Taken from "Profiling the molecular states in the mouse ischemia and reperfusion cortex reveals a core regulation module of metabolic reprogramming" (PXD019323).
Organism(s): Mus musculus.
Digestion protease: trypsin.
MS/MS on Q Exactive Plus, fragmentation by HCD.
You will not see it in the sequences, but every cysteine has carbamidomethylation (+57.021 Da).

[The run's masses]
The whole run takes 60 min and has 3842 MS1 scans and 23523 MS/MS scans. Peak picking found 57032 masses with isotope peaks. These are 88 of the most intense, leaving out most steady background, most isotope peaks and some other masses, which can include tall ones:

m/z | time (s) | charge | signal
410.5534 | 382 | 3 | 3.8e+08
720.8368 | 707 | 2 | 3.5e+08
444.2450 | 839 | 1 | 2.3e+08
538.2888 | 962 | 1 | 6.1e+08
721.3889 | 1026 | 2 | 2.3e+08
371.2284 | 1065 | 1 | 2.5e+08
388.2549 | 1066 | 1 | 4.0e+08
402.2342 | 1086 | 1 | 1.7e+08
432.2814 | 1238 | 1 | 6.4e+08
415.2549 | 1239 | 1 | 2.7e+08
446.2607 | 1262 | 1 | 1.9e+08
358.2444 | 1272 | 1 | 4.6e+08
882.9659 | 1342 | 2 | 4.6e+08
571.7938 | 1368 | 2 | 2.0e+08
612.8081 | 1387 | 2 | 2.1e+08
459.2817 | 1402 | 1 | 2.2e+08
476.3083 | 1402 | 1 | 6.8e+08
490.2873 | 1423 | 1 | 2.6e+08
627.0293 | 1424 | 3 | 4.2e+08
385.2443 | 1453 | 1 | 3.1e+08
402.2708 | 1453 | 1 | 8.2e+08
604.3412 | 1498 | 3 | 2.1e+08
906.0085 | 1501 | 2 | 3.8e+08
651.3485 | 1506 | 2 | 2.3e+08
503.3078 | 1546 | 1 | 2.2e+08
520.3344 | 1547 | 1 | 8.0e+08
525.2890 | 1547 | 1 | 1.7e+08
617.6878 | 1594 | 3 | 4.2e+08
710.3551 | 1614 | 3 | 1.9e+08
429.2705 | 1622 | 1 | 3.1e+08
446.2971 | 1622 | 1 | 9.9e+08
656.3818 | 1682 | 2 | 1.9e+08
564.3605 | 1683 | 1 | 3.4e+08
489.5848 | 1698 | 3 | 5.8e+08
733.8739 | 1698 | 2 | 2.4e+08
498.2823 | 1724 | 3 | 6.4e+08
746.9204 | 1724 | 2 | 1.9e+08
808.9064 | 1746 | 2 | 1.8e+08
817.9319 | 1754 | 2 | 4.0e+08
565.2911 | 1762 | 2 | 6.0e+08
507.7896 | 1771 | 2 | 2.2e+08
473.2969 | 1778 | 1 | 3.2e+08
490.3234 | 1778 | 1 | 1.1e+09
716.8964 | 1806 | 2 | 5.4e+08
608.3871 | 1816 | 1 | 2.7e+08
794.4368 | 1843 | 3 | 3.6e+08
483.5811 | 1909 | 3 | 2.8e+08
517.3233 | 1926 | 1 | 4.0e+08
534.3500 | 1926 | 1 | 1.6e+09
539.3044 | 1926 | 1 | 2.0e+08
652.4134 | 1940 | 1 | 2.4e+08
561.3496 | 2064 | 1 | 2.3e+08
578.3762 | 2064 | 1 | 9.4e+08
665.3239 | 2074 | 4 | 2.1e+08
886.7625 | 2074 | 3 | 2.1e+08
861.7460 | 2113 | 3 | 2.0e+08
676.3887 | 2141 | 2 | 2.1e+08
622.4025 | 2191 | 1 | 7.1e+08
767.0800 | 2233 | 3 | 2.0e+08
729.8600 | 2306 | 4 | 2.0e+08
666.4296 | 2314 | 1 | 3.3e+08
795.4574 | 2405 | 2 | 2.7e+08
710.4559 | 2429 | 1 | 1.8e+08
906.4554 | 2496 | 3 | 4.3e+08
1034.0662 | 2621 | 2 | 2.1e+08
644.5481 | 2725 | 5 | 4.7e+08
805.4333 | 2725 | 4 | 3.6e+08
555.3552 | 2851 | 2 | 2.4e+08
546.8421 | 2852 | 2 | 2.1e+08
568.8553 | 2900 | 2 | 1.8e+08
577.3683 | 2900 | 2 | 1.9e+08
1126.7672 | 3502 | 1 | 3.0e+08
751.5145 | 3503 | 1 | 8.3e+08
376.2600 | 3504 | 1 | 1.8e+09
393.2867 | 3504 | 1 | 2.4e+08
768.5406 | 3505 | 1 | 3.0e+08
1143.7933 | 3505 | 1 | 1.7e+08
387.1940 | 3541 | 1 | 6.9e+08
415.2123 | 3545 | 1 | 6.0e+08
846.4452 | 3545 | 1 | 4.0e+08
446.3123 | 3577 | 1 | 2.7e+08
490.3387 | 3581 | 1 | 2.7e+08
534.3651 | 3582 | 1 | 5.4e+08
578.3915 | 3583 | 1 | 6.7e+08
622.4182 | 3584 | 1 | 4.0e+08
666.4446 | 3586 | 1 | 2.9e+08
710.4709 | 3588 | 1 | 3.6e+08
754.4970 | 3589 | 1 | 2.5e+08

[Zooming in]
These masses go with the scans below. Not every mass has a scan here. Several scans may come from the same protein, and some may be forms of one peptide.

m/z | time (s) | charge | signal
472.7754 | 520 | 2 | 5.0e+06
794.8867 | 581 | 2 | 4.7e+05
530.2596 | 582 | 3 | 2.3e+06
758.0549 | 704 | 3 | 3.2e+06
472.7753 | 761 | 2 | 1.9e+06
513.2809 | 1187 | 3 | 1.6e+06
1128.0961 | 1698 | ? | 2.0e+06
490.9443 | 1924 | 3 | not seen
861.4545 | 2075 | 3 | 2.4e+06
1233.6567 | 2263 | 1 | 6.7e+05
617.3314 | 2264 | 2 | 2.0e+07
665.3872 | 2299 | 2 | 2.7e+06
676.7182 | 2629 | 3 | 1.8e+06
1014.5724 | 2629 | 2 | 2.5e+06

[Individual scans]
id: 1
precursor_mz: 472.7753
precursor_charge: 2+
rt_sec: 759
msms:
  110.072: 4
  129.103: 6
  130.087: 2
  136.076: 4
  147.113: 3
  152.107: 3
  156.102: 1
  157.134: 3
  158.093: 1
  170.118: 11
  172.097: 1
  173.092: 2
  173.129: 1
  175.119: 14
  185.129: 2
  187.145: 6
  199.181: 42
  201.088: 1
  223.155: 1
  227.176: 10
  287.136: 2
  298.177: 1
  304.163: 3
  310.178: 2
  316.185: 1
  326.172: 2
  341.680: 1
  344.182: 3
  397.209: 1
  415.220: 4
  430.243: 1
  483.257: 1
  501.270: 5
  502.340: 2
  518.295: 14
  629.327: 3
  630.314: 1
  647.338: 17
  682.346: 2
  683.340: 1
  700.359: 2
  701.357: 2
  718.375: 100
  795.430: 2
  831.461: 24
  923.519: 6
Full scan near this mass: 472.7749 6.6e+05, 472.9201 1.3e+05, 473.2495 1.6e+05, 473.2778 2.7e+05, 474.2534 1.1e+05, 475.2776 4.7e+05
Peak assignments: 175.119 = y1 +R | 304.163 = y2 +E | 518.295 = y3 +K(hib) | 647.338 = y4 +E | 718.375 = y5 +A | 831.461 = y6 +L | 227.176 = b2 +LL | 158.093 = y1-NH3 | 287.136 = y2-NH3 | 501.270 = y3-NH3 | 629.327 = y4-H2O | 630.314 = y4-NH3 | 700.359 = y5-H2O | 199.181 = a2 | 157.134 = internal LA-CO | 173.092 = internal AE-CO | 185.129 = internal LA | 201.088 = internal AE | 316.185 = internal EK(hib)-CO | 326.172 = internal EK(hib)-H2O | 344.182 = internal EK(hib) | 397.209 = internal AEK(hib)-H2O | 415.220 = internal AEK(hib)
Call: LLAEK(hib)ER
Est. probability: 90%
Protein: Prelamin-A/C (Lmna, P48678) (or a close relative)

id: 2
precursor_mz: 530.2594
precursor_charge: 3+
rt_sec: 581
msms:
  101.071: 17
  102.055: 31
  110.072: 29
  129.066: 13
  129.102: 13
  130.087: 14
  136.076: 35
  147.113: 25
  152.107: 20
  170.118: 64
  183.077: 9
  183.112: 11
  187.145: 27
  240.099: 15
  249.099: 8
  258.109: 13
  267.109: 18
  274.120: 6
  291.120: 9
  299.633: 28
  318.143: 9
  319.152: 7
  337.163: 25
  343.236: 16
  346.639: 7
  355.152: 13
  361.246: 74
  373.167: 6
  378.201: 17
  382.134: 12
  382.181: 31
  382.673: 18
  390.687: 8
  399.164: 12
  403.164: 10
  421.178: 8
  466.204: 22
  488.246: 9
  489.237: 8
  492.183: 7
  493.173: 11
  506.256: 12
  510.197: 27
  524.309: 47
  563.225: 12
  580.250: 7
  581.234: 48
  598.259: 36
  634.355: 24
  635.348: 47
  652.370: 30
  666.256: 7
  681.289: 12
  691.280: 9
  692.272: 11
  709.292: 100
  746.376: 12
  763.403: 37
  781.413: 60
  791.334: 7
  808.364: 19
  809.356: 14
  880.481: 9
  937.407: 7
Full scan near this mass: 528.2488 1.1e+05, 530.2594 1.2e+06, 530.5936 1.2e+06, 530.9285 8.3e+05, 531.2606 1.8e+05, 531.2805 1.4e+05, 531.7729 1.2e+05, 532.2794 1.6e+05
Peak assignments: 147.113 = y1 +K | 361.246 = y2 +K(hib) | 524.309 = y3 +Y | 652.370 = y4 +Q | 781.413 = y5 +E | 880.481 = y6 +V | 337.163 = b3 +AQH | 466.204 = b4 +E | 581.234 = b5 +D | 291.120 = b5^2 | 709.292 = b6 +Q | 355.152 = b6^2 | 808.364 = b7 +V | 937.407 = b8 +E | 129.102 = y1-H2O | 130.087 = y1-NH3 | 343.236 = y2-H2O | 634.355 = y4-H2O | 635.348 = y4-NH3 | 763.403 = y5-H2O | 183.077 = b2-NH3 | 319.152 = b3-H2O | 563.225 = b5-H2O | 691.280 = b6-H2O | 692.272 = b6-NH3 | 346.639 = b6-NH3^2 | 791.334 = b7-NH3 | 240.099 = internal EQ-H2O | 249.099 = internal HE-H2O | 258.109 = internal EQ | 267.109 = internal HE | 378.201 = internal YK(hib) | 382.134 = internal HED | 510.197 = internal QHED | 101.071 = imm. Q | 102.055 = imm. E | 110.072 = imm. H | 136.076 = imm. Y
Call: AQHEDQVEQYK(hib)K
Est. probability: 90%
Protein: Prelamin-A/C (Lmna, P48678)

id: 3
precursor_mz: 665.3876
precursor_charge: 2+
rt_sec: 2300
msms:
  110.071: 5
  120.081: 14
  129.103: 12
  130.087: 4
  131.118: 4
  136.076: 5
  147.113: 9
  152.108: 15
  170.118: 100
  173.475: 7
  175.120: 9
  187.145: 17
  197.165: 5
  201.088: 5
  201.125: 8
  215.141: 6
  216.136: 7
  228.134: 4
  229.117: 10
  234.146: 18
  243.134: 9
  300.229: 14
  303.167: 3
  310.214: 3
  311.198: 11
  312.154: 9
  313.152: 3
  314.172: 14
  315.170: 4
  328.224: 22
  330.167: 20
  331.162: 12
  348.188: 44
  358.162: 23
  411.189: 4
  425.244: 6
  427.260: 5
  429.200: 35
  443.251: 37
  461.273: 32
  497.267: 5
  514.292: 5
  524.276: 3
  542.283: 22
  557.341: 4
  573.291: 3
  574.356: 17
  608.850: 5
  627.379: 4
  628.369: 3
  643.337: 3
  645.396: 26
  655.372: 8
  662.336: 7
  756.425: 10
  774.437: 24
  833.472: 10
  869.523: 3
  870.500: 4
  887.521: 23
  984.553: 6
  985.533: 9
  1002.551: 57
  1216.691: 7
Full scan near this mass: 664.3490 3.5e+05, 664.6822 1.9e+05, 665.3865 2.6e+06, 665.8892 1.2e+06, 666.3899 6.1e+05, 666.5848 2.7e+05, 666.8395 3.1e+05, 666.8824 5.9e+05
Peak assignments: 147.113 = y1 +K | 234.146 = y2 +S | 348.188 = y3 +N | 461.273 = y4 +L | 574.356 = y5 +L | 645.396 = y6 +A | 774.437 = y7 +E | 887.521 = y8 +L | 1002.551 = y9 +D | 1216.691 = y10 +K(hib) | 608.850 = y10^2 | 328.224 = b2 +LK(hib) | 443.251 = b3 +D | 756.425 = b6 +LEA | 129.103 = y1-H2O | 130.087 = y1-NH3 | 216.136 = y2-H2O | 331.162 = y3-NH3 | 627.379 = y6-H2O | 628.369 = y6-NH3 | 870.500 = y8-NH3 | 985.533 = y9-NH3 | 310.214 = b2-H2O | 311.198 = b2-NH3 | 425.244 = b3-H2O | 300.229 = a2 | 201.088 = internal EA | 201.125 = internal DL-CO | 215.141 = internal LE-CO | 228.134 = internal LN | 229.117 = internal DL | 243.134 = internal LE | 314.172 = internal LEA | 330.167 = internal K(hib)D | 358.162 = internal DLE | 427.260 = internal LEAL | 429.200 = internal DLEA
Call: LK(hib)DLEALLNSK
Est. probability: 90%
Protein: Prelamin-A/C (Lmna, P48678)

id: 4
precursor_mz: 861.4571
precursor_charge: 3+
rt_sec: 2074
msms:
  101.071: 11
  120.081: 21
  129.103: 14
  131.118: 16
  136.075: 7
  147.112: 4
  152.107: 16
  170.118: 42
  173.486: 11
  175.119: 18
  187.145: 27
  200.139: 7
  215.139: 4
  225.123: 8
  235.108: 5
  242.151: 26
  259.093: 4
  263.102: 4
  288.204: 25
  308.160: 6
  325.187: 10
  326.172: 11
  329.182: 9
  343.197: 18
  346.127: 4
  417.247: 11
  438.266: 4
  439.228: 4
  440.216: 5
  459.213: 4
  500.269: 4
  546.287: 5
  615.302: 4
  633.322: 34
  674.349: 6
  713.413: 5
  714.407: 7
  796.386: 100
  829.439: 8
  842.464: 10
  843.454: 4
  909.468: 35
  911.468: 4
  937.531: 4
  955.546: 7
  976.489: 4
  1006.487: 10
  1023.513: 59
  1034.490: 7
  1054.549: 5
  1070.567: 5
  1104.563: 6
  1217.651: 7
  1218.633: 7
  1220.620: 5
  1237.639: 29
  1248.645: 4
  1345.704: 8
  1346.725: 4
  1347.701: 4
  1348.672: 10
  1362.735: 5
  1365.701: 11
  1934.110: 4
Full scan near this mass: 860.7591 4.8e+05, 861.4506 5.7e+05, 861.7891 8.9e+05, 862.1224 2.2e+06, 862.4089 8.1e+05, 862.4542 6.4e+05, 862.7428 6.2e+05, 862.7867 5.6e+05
Peak assignments: 175.119 = y1 +R | 288.204 = y2 +L | 417.247 = y3 +E | 546.287 = y4 +E | 633.322 = y5 +S | 796.386 = y6 +Y | 909.468 = y7 +I | 1023.513 = y8 +N | 1237.639 = y9 +K(hib) | 1365.701 = y10 +Q | 242.151 = b2 +LQ | 343.197 = b3 +T | 842.464 = b7 | 955.546 = b8 +L | 1070.567 = b9 +D | 1217.651 = b10 +F | 1345.704 = b11 +Q | 308.160 = y5-H2O^2 | 1006.487 = y8-NH3 | 1220.620 = y9-NH3 | 1347.701 = y10-H2O | 1348.672 = y10-NH3 | 674.349 = y10-H2O^2 | 225.123 = b2-NH3 | 325.187 = b3-H2O | 326.172 = b3-NH3 | 937.531 = b8-H2O | 187.145 = internal TL-CO | 215.139 = internal TL | 235.108 = internal DF-CO | 259.093 = internal EE | 263.102 = internal DF | 329.182 = internal K(hib)N | 346.127 = internal SEE | 459.213 = internal SEEL | 500.269 = internal LKEE | 101.071 = imm. Q | 120.081 = imm. F | 136.075 = imm. Y
Call: LQTLKEELDFQK(hib)NIYSEELR
Est. probability: 90%
Protein: Prelamin-A/C (Lmna, P48678)

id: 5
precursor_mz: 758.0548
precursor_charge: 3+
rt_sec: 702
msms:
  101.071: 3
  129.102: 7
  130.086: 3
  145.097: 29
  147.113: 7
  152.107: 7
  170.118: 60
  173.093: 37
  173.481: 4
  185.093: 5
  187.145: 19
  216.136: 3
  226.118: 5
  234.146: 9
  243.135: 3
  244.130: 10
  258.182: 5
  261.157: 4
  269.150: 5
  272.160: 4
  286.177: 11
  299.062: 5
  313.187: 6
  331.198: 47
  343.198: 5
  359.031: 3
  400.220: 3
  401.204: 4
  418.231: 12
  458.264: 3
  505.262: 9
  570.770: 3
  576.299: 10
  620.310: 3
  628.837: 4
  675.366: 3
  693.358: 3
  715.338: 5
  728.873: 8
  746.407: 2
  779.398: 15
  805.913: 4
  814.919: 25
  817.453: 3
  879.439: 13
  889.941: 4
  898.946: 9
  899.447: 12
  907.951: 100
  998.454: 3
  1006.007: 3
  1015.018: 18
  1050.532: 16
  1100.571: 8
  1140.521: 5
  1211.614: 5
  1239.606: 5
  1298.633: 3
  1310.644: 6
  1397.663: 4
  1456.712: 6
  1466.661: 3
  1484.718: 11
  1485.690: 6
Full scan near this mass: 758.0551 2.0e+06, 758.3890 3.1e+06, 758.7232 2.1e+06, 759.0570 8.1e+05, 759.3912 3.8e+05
Peak assignments: 147.113 = y1 +K | 234.146 = y2 +S | 331.198 = y3 +P | 418.231 = y4 +S | 505.262 = y5 +S | 576.299 = y6 +A | 675.366 = y7 +V | 746.407 = y8 +A | 817.453 = y9 +A | 1100.571 = y12 +PGE | 628.837 = y13^2 +R | 693.358 = y14^2 +E | 728.873 = y15^2 +A | 779.398 = y16^2 +T | 814.919 = y17^2 +A | 879.439 = y18^2 +E | 907.951 = y19^2 +G | 1015.018 = y20^2 +K(hib) | 1050.532 = y21^2 +A | 173.093 = b2 +TA | 244.130 = b3 +A | 458.264 = b4 +K(hib) | 129.102 = y1-H2O | 130.086 = y1-NH3 | 313.187 = y3-H2O | 400.220 = y4-H2O | 401.204 = y4-NH3 | 805.913 = y17-H2O^2 | 898.946 = y19-H2O^2 | 899.447 = y19-NH3^2 | 1006.007 = y20-H2O^2 | 226.118 = b3-H2O | 145.097 = a2 | 216.136 = a3 | 185.093 = internal SP | 258.182 = internal AK(hib)-CO | 272.160 = internal K(hib)G | 286.177 = internal AK(hib) | 343.198 = internal AK(hib)G
Call: TAAK(hib)GEATAERPGEAAVASSPSK
Est. probability: 90%
Protein: Myristoylated alanine-rich C-kinase substrate (Marcks, P26645)

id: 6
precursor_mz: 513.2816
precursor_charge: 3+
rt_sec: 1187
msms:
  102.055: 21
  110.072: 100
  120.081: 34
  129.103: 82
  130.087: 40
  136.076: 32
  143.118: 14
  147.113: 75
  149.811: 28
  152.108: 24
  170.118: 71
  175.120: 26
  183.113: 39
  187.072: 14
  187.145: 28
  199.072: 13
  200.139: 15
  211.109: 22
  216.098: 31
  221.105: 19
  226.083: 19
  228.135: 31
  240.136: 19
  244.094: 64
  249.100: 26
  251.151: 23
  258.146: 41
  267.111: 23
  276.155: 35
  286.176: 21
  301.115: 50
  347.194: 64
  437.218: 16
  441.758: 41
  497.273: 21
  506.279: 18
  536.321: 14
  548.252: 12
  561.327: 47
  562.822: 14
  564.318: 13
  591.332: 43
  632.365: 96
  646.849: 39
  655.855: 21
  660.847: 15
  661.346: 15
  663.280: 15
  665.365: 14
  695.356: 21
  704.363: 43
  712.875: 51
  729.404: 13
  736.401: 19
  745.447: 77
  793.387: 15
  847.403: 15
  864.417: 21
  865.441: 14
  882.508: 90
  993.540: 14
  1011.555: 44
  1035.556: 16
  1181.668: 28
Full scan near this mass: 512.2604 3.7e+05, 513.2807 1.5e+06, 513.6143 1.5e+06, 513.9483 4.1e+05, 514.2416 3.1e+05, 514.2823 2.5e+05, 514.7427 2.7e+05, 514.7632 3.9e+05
Peak assignments: 147.113 = y1 +K | 276.155 = y2 +E | 347.194 = y3 +A | 561.327 = y4 +K(hib) | 632.365 = y5 +A | 745.447 = y6 +L | 882.508 = y7 +H | 441.758 = y7^2 | 1011.555 = y8 +E | 506.279 = y8^2 | 562.822 = y9^2 +L | 1181.668 = y10 +G | 591.332 = y10^2 | 655.855 = y11^2 +E | 712.875 = y12^2 +N | 228.135 = b2 +IN | 793.387 = b7 | 129.103 = y1-H2O | 130.087 = y1-NH3 | 258.146 = y2-H2O | 993.540 = y8-H2O | 497.273 = y8-H2O^2 | 646.849 = y11-H2O^2 | 704.363 = y12-NH3^2 | 211.109 = b2-NH3 | 200.139 = a2 | 187.072 = internal EG | 216.098 = internal NE-CO | 226.083 = internal NE-H2O | 244.094 = internal NE | 249.100 = internal EH-H2O | 251.151 = internal HL | 267.111 = internal EH | 286.176 = internal AK(hib) | 301.115 = internal NEG | 437.218 = internal GLEH | 536.321 = internal HLAK(hib) | 102.055 = imm. E | 110.072 = imm. H
Call: INEGLEHLAK(hib)AEK
Est. probability: 90%
Protein: Gamma-soluble NSF attachment protein (Napg, Q9CWZ7)

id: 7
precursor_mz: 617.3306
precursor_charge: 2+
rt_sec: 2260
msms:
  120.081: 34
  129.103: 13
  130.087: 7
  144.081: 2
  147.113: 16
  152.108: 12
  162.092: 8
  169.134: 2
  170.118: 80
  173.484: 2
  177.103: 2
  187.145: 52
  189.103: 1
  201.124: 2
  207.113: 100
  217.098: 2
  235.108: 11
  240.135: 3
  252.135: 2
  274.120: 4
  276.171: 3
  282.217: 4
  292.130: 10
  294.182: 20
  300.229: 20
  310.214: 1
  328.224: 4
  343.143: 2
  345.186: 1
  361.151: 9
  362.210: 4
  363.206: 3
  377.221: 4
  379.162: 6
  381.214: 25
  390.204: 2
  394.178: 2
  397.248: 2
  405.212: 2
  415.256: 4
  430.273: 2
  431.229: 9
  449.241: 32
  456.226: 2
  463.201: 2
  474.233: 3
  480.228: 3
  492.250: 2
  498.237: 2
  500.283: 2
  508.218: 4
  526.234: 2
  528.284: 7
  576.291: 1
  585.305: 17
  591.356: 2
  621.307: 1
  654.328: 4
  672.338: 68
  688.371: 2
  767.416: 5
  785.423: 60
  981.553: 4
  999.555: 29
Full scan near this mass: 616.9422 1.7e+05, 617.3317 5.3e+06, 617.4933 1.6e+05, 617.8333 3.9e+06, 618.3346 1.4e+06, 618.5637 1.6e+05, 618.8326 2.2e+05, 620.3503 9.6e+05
Peak assignments: 147.113 = y1 +K | 294.182 = y2 +F | 381.214 = y3 +S | 528.284 = y4 +F | 585.305 = y5 +G | 672.338 = y6 +S | 785.423 = y7 +L | 999.555 = y8 +K(hib) | 500.283 = y8^2 | 235.108 = b2 +SF | 449.241 = b3 +K(hib) | 129.103 = y1-H2O | 130.087 = y1-NH3 | 276.171 = y2-H2O | 363.206 = y3-H2O | 654.328 = y6-H2O | 767.416 = y7-H2O | 981.553 = y8-H2O | 217.098 = b2-H2O | 431.229 = b3-H2O | 688.371 = b6-H2O | 207.113 = a2 | 201.124 = internal LS | 274.120 = internal SGF-H2O | 292.130 = internal SGF | 300.229 = internal K(hib)L-CO | 328.224 = internal K(hib)L | 362.210 = internal FK(hib) | 379.162 = internal SGFS | 397.248 = internal K(hib)LS-H2O | 405.212 = internal LSGF | 415.256 = internal K(hib)LS | 120.081 = imm. F
Call: SFK(hib)LSGFSFK
Est. probability: 90%
Protein: Myristoylated alanine-rich C-kinase substrate (Marcks, P26645)

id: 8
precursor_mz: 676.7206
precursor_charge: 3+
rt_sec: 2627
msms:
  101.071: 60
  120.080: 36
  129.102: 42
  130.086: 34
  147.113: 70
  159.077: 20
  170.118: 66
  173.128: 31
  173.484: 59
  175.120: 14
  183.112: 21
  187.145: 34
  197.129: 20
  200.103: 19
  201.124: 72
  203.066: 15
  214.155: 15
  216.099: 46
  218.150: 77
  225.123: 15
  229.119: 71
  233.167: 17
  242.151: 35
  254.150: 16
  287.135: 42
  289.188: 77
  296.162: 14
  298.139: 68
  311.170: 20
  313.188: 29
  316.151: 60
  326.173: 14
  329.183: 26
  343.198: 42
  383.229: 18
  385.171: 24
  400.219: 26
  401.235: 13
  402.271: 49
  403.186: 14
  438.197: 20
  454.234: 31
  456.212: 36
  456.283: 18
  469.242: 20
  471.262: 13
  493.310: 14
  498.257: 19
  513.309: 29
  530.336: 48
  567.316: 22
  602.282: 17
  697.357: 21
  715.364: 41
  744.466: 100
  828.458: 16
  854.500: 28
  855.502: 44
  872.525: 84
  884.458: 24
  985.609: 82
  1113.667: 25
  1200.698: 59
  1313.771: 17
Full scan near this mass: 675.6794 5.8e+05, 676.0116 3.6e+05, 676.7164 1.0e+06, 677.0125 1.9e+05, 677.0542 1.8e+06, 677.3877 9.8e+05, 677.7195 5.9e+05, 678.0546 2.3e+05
Peak assignments: 147.113 = y1 +K | 218.150 = y2 +A | 289.188 = y3 +A | 402.271 = y4 +L | 530.336 = y5 +Q | 744.466 = y6 +K(hib) | 872.525 = y7 +Q | 985.609 = y8 +L | 493.310 = y8^2 | 1113.667 = y9 +Q | 1200.698 = y10 +S | 1313.771 = y11 +L | 229.119 = b2 +ID | 316.151 = b3 +S | 715.364 = b7 | 828.458 = b8 +L | 129.102 = y1-H2O | 130.086 = y1-NH3 | 513.309 = y5-NH3 | 855.502 = y7-NH3 | 298.139 = b3-H2O | 498.257 = b5-H2O | 697.357 = b7-H2O | 201.124 = a2 | 159.077 = internal SA | 200.103 = internal AQ | 203.066 = internal DS | 214.155 = internal QL-CO | 216.099 = internal SQ | 242.151 = internal QL | 287.135 = internal SAQ | 311.170 = internal QLS-H2O | 313.188 = internal AQL | 329.183 = internal QLS | 343.198 = internal QK(hib) | 400.219 = internal LSAQ | 403.186 = internal DSLS | 456.283 = internal LQK(hib) | 101.071 = imm. Q
Call: IDSLSAQLSQLQK(hib)QLAAK
Est. probability: 90%
Protein: Prelamin-A/C (Lmna, P48678)

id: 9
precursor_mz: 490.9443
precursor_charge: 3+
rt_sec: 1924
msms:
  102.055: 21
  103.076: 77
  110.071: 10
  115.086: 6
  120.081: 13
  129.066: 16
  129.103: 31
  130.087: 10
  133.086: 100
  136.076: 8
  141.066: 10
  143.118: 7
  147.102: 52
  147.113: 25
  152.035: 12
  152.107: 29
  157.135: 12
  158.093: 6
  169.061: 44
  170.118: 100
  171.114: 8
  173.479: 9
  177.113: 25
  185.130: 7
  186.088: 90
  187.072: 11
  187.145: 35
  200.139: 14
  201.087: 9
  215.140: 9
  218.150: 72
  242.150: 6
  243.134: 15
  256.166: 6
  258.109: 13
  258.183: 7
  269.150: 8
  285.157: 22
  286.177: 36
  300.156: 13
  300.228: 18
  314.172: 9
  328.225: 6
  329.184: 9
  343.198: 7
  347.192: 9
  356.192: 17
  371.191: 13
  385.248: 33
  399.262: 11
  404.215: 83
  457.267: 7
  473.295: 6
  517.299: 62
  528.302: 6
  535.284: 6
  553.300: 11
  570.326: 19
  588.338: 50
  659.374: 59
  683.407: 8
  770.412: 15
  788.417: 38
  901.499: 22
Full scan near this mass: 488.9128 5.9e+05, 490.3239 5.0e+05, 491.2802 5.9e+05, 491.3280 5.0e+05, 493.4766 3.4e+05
Peak assignments: 147.113 = y1 +K | 218.150 = y2 +A | 347.192 = y3 +E | 404.215 = y4 +G | 517.299 = y5 +L | 588.338 = y6 +A | 659.374 = y7 +A | 788.417 = y8 +E | 901.499 = y9 +L | 186.088 = b2 +GQ | 285.157 = b3 +V | 356.192 = b4 +A | 570.326 = b5 +K(hib) | 683.407 = b6 +L | 129.103 = y1-H2O | 130.087 = y1-NH3 | 200.139 = y2-H2O | 329.184 = y3-H2O | 770.412 = y8-H2O | 169.061 = b2-NH3 | 553.300 = b5-NH3 | 158.093 = a2 | 143.118 = internal VA-CO | 157.135 = internal AL-CO | 171.114 = internal VA | 185.130 = internal AL | 187.072 = internal GE | 201.087 = internal EA | 215.140 = internal LE-CO | 242.150 = internal ALG | 243.134 = internal LE | 256.166 = internal AAL | 258.109 = internal GEA | 258.183 = internal AK(hib)-CO | 286.177 = internal AK(hib) | 300.156 = internal LGE | 300.228 = internal K(hib)L-CO | 314.172 = internal LEA | 328.225 = internal K(hib)L | 371.191 = internal ALGE | 385.248 = internal VAK(hib) | 399.262 = internal AK(hib)L | 457.267 = internal K(hib)LE | 528.302 = internal AK(hib)LE | 102.055 = imm. E
Call: GQVAK(hib)LEAALGEAK
Est. probability: 90%
Protein: Prelamin-A/C (Lmna, P48678)

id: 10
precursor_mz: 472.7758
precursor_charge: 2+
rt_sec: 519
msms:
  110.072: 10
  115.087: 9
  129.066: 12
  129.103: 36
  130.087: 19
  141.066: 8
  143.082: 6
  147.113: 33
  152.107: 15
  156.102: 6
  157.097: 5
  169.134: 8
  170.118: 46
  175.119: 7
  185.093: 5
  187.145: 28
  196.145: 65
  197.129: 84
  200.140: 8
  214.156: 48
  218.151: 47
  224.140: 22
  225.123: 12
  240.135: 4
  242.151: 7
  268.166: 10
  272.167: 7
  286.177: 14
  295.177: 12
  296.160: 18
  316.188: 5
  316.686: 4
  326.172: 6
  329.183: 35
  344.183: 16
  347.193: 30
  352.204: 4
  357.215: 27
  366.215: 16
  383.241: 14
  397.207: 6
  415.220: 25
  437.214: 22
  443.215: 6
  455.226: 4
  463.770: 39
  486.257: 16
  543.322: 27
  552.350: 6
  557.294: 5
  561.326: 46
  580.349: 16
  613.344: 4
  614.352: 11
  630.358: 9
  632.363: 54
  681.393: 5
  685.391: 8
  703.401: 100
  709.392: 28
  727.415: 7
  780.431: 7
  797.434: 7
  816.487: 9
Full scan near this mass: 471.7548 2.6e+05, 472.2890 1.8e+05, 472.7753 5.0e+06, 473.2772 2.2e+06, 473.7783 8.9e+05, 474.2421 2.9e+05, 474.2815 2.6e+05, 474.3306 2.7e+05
Peak assignments: 147.113 = y1 +K | 218.151 = y2 +A | 347.193 = y3 +E | 561.326 = y4 +K(hib) | 632.363 = y5 +A | 316.686 = y5^2 | 703.401 = y6 +A | 352.204 = y6^2 | 816.487 = y7 +L | 242.151 = b2 +QL | 129.103 = y1-H2O | 130.087 = y1-NH3 | 200.140 = y2-H2O | 329.183 = y3-H2O | 614.352 = y5-H2O | 685.391 = y6-H2O | 224.140 = b2-H2O | 225.123 = b2-NH3 | 295.177 = b3-H2O | 296.160 = b3-NH3 | 366.215 = b4-H2O | 580.349 = b5-H2O | 709.392 = b6-H2O | 780.431 = b7-H2O | 214.156 = a2 | 463.770 = p-H2O^2 | 115.087 = internal AA-CO | 143.082 = internal AA | 286.177 = internal AK(hib) | 316.188 = internal K(hib)E-CO | 326.172 = internal K(hib)E-H2O | 344.183 = internal K(hib)E | 357.215 = internal AAK(hib) | 397.207 = internal AK(hib)E-H2O | 415.220 = internal AK(hib)E | 486.257 = internal AAK(hib)E
Call: QLAAK(hib)EAK
Est. probability: 90%
Protein: Prelamin-A/C (Lmna, P48678)

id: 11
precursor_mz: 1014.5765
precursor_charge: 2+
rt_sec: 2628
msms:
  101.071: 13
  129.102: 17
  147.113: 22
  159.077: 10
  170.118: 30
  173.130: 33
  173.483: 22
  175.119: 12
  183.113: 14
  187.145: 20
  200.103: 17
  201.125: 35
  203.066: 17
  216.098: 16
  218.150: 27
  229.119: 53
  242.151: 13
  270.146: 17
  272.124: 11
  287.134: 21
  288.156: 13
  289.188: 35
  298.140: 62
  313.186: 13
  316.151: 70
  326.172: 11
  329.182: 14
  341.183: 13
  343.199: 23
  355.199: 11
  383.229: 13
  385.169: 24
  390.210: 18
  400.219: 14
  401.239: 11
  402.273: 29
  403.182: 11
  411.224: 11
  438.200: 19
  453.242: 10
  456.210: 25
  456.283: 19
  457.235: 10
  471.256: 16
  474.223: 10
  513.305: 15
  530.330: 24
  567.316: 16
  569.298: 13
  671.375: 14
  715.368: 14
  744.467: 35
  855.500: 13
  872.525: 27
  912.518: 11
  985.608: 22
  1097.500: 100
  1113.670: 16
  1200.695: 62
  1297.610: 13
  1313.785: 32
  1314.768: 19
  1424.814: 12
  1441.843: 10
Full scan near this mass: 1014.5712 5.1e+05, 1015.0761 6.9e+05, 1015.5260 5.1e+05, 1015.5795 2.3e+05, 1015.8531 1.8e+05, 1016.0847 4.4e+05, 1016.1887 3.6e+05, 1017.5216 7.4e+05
Same neutral mass as scan 8, at another charge and at about the same time. The peaks in common include scan 8's y4, y5, y6, y7, y8, y9, y10 and y11.
Peak assignments: 147.113 = y1 +K | 218.150 = y2 +A | 289.188 = y3 +A | 402.273 = y4 +L | 530.330 = y5 +Q | 744.467 = y6 +K(hib) | 872.525 = y7 +Q | 985.608 = y8 +L | 1113.670 = y9 +Q | 1200.695 = y10 +S | 1313.785 = y11 +L | 1441.843 = y12 +Q | 229.119 = b2 +ID | 316.151 = b3 +S | 715.368 = b7 | 129.102 = y1-H2O | 513.305 = y5-NH3 | 855.500 = y7-NH3 | 1424.814 = y12-NH3 | 298.140 = b3-H2O | 411.224 = b4-H2O | 569.298 = b6-H2O | 201.125 = a2 | 288.156 = a3 | 159.077 = internal SA | 200.103 = internal AQ | 203.066 = internal DS | 216.098 = internal SQ | 242.151 = internal QL | 287.134 = internal SAQ | 313.186 = internal AQL | 329.182 = internal QLS | 343.199 = internal QK(hib) | 400.219 = internal LSAQ | 403.182 = internal DSLS | 456.283 = internal LQK(hib) | 471.256 = internal QK(hib)Q | 101.071 = imm. Q
Call: IDSLSAQLSQLQK(hib)QLAAK
Est. probability: 90%
Protein: Prelamin-A/C (Lmna, P48678)

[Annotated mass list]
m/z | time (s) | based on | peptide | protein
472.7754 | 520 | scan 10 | QLAAK(hib)EAK | Lmna
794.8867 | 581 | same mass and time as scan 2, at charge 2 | AQHEDQVEQYK(hib)K | Lmna
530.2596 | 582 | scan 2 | AQHEDQVEQYK(hib)K | Lmna
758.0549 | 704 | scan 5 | TAAK(hib)GEATAERPGEAAVASSPSK | Marcks
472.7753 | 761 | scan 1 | LLAEK(hib)ER | Lmna (or a close relative)
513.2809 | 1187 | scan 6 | INEGLEHLAK(hib)AEK | Napg
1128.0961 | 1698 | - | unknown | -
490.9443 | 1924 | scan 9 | GQVAK(hib)LEAALGEAK | Lmna
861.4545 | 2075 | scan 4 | LQTLKEELDFQK(hib)NIYSEELR | Lmna
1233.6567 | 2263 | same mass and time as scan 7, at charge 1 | SFK(hib)LSGFSFK | Marcks
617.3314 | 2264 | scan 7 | SFK(hib)LSGFSFK | Marcks
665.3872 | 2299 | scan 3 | LK(hib)DLEALLNSK | Lmna
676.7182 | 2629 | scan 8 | IDSLSAQLSQLQK(hib)QLAAK | Lmna
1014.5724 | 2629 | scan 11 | IDSLSAQLSQLQK(hib)QLAAK | Lmna

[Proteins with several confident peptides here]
- Scans 1, 2, 3, 4, 8, 9, 10 and 11: 7 peptides of Prelamin-A/C (Lmna, P48678). These scans cover residues 134-144, 167-180, 197-216, 250-261, 299-319 and 337-343 of its 665 residues. 1 of the peptides could also come from a close relative.
- Scans 5 and 7: 2 peptides of Myristoylated alanine-rich C-kinase substrate (Marcks, P26645). These scans cover residues 8-30 and 156-165 of its 309 residues.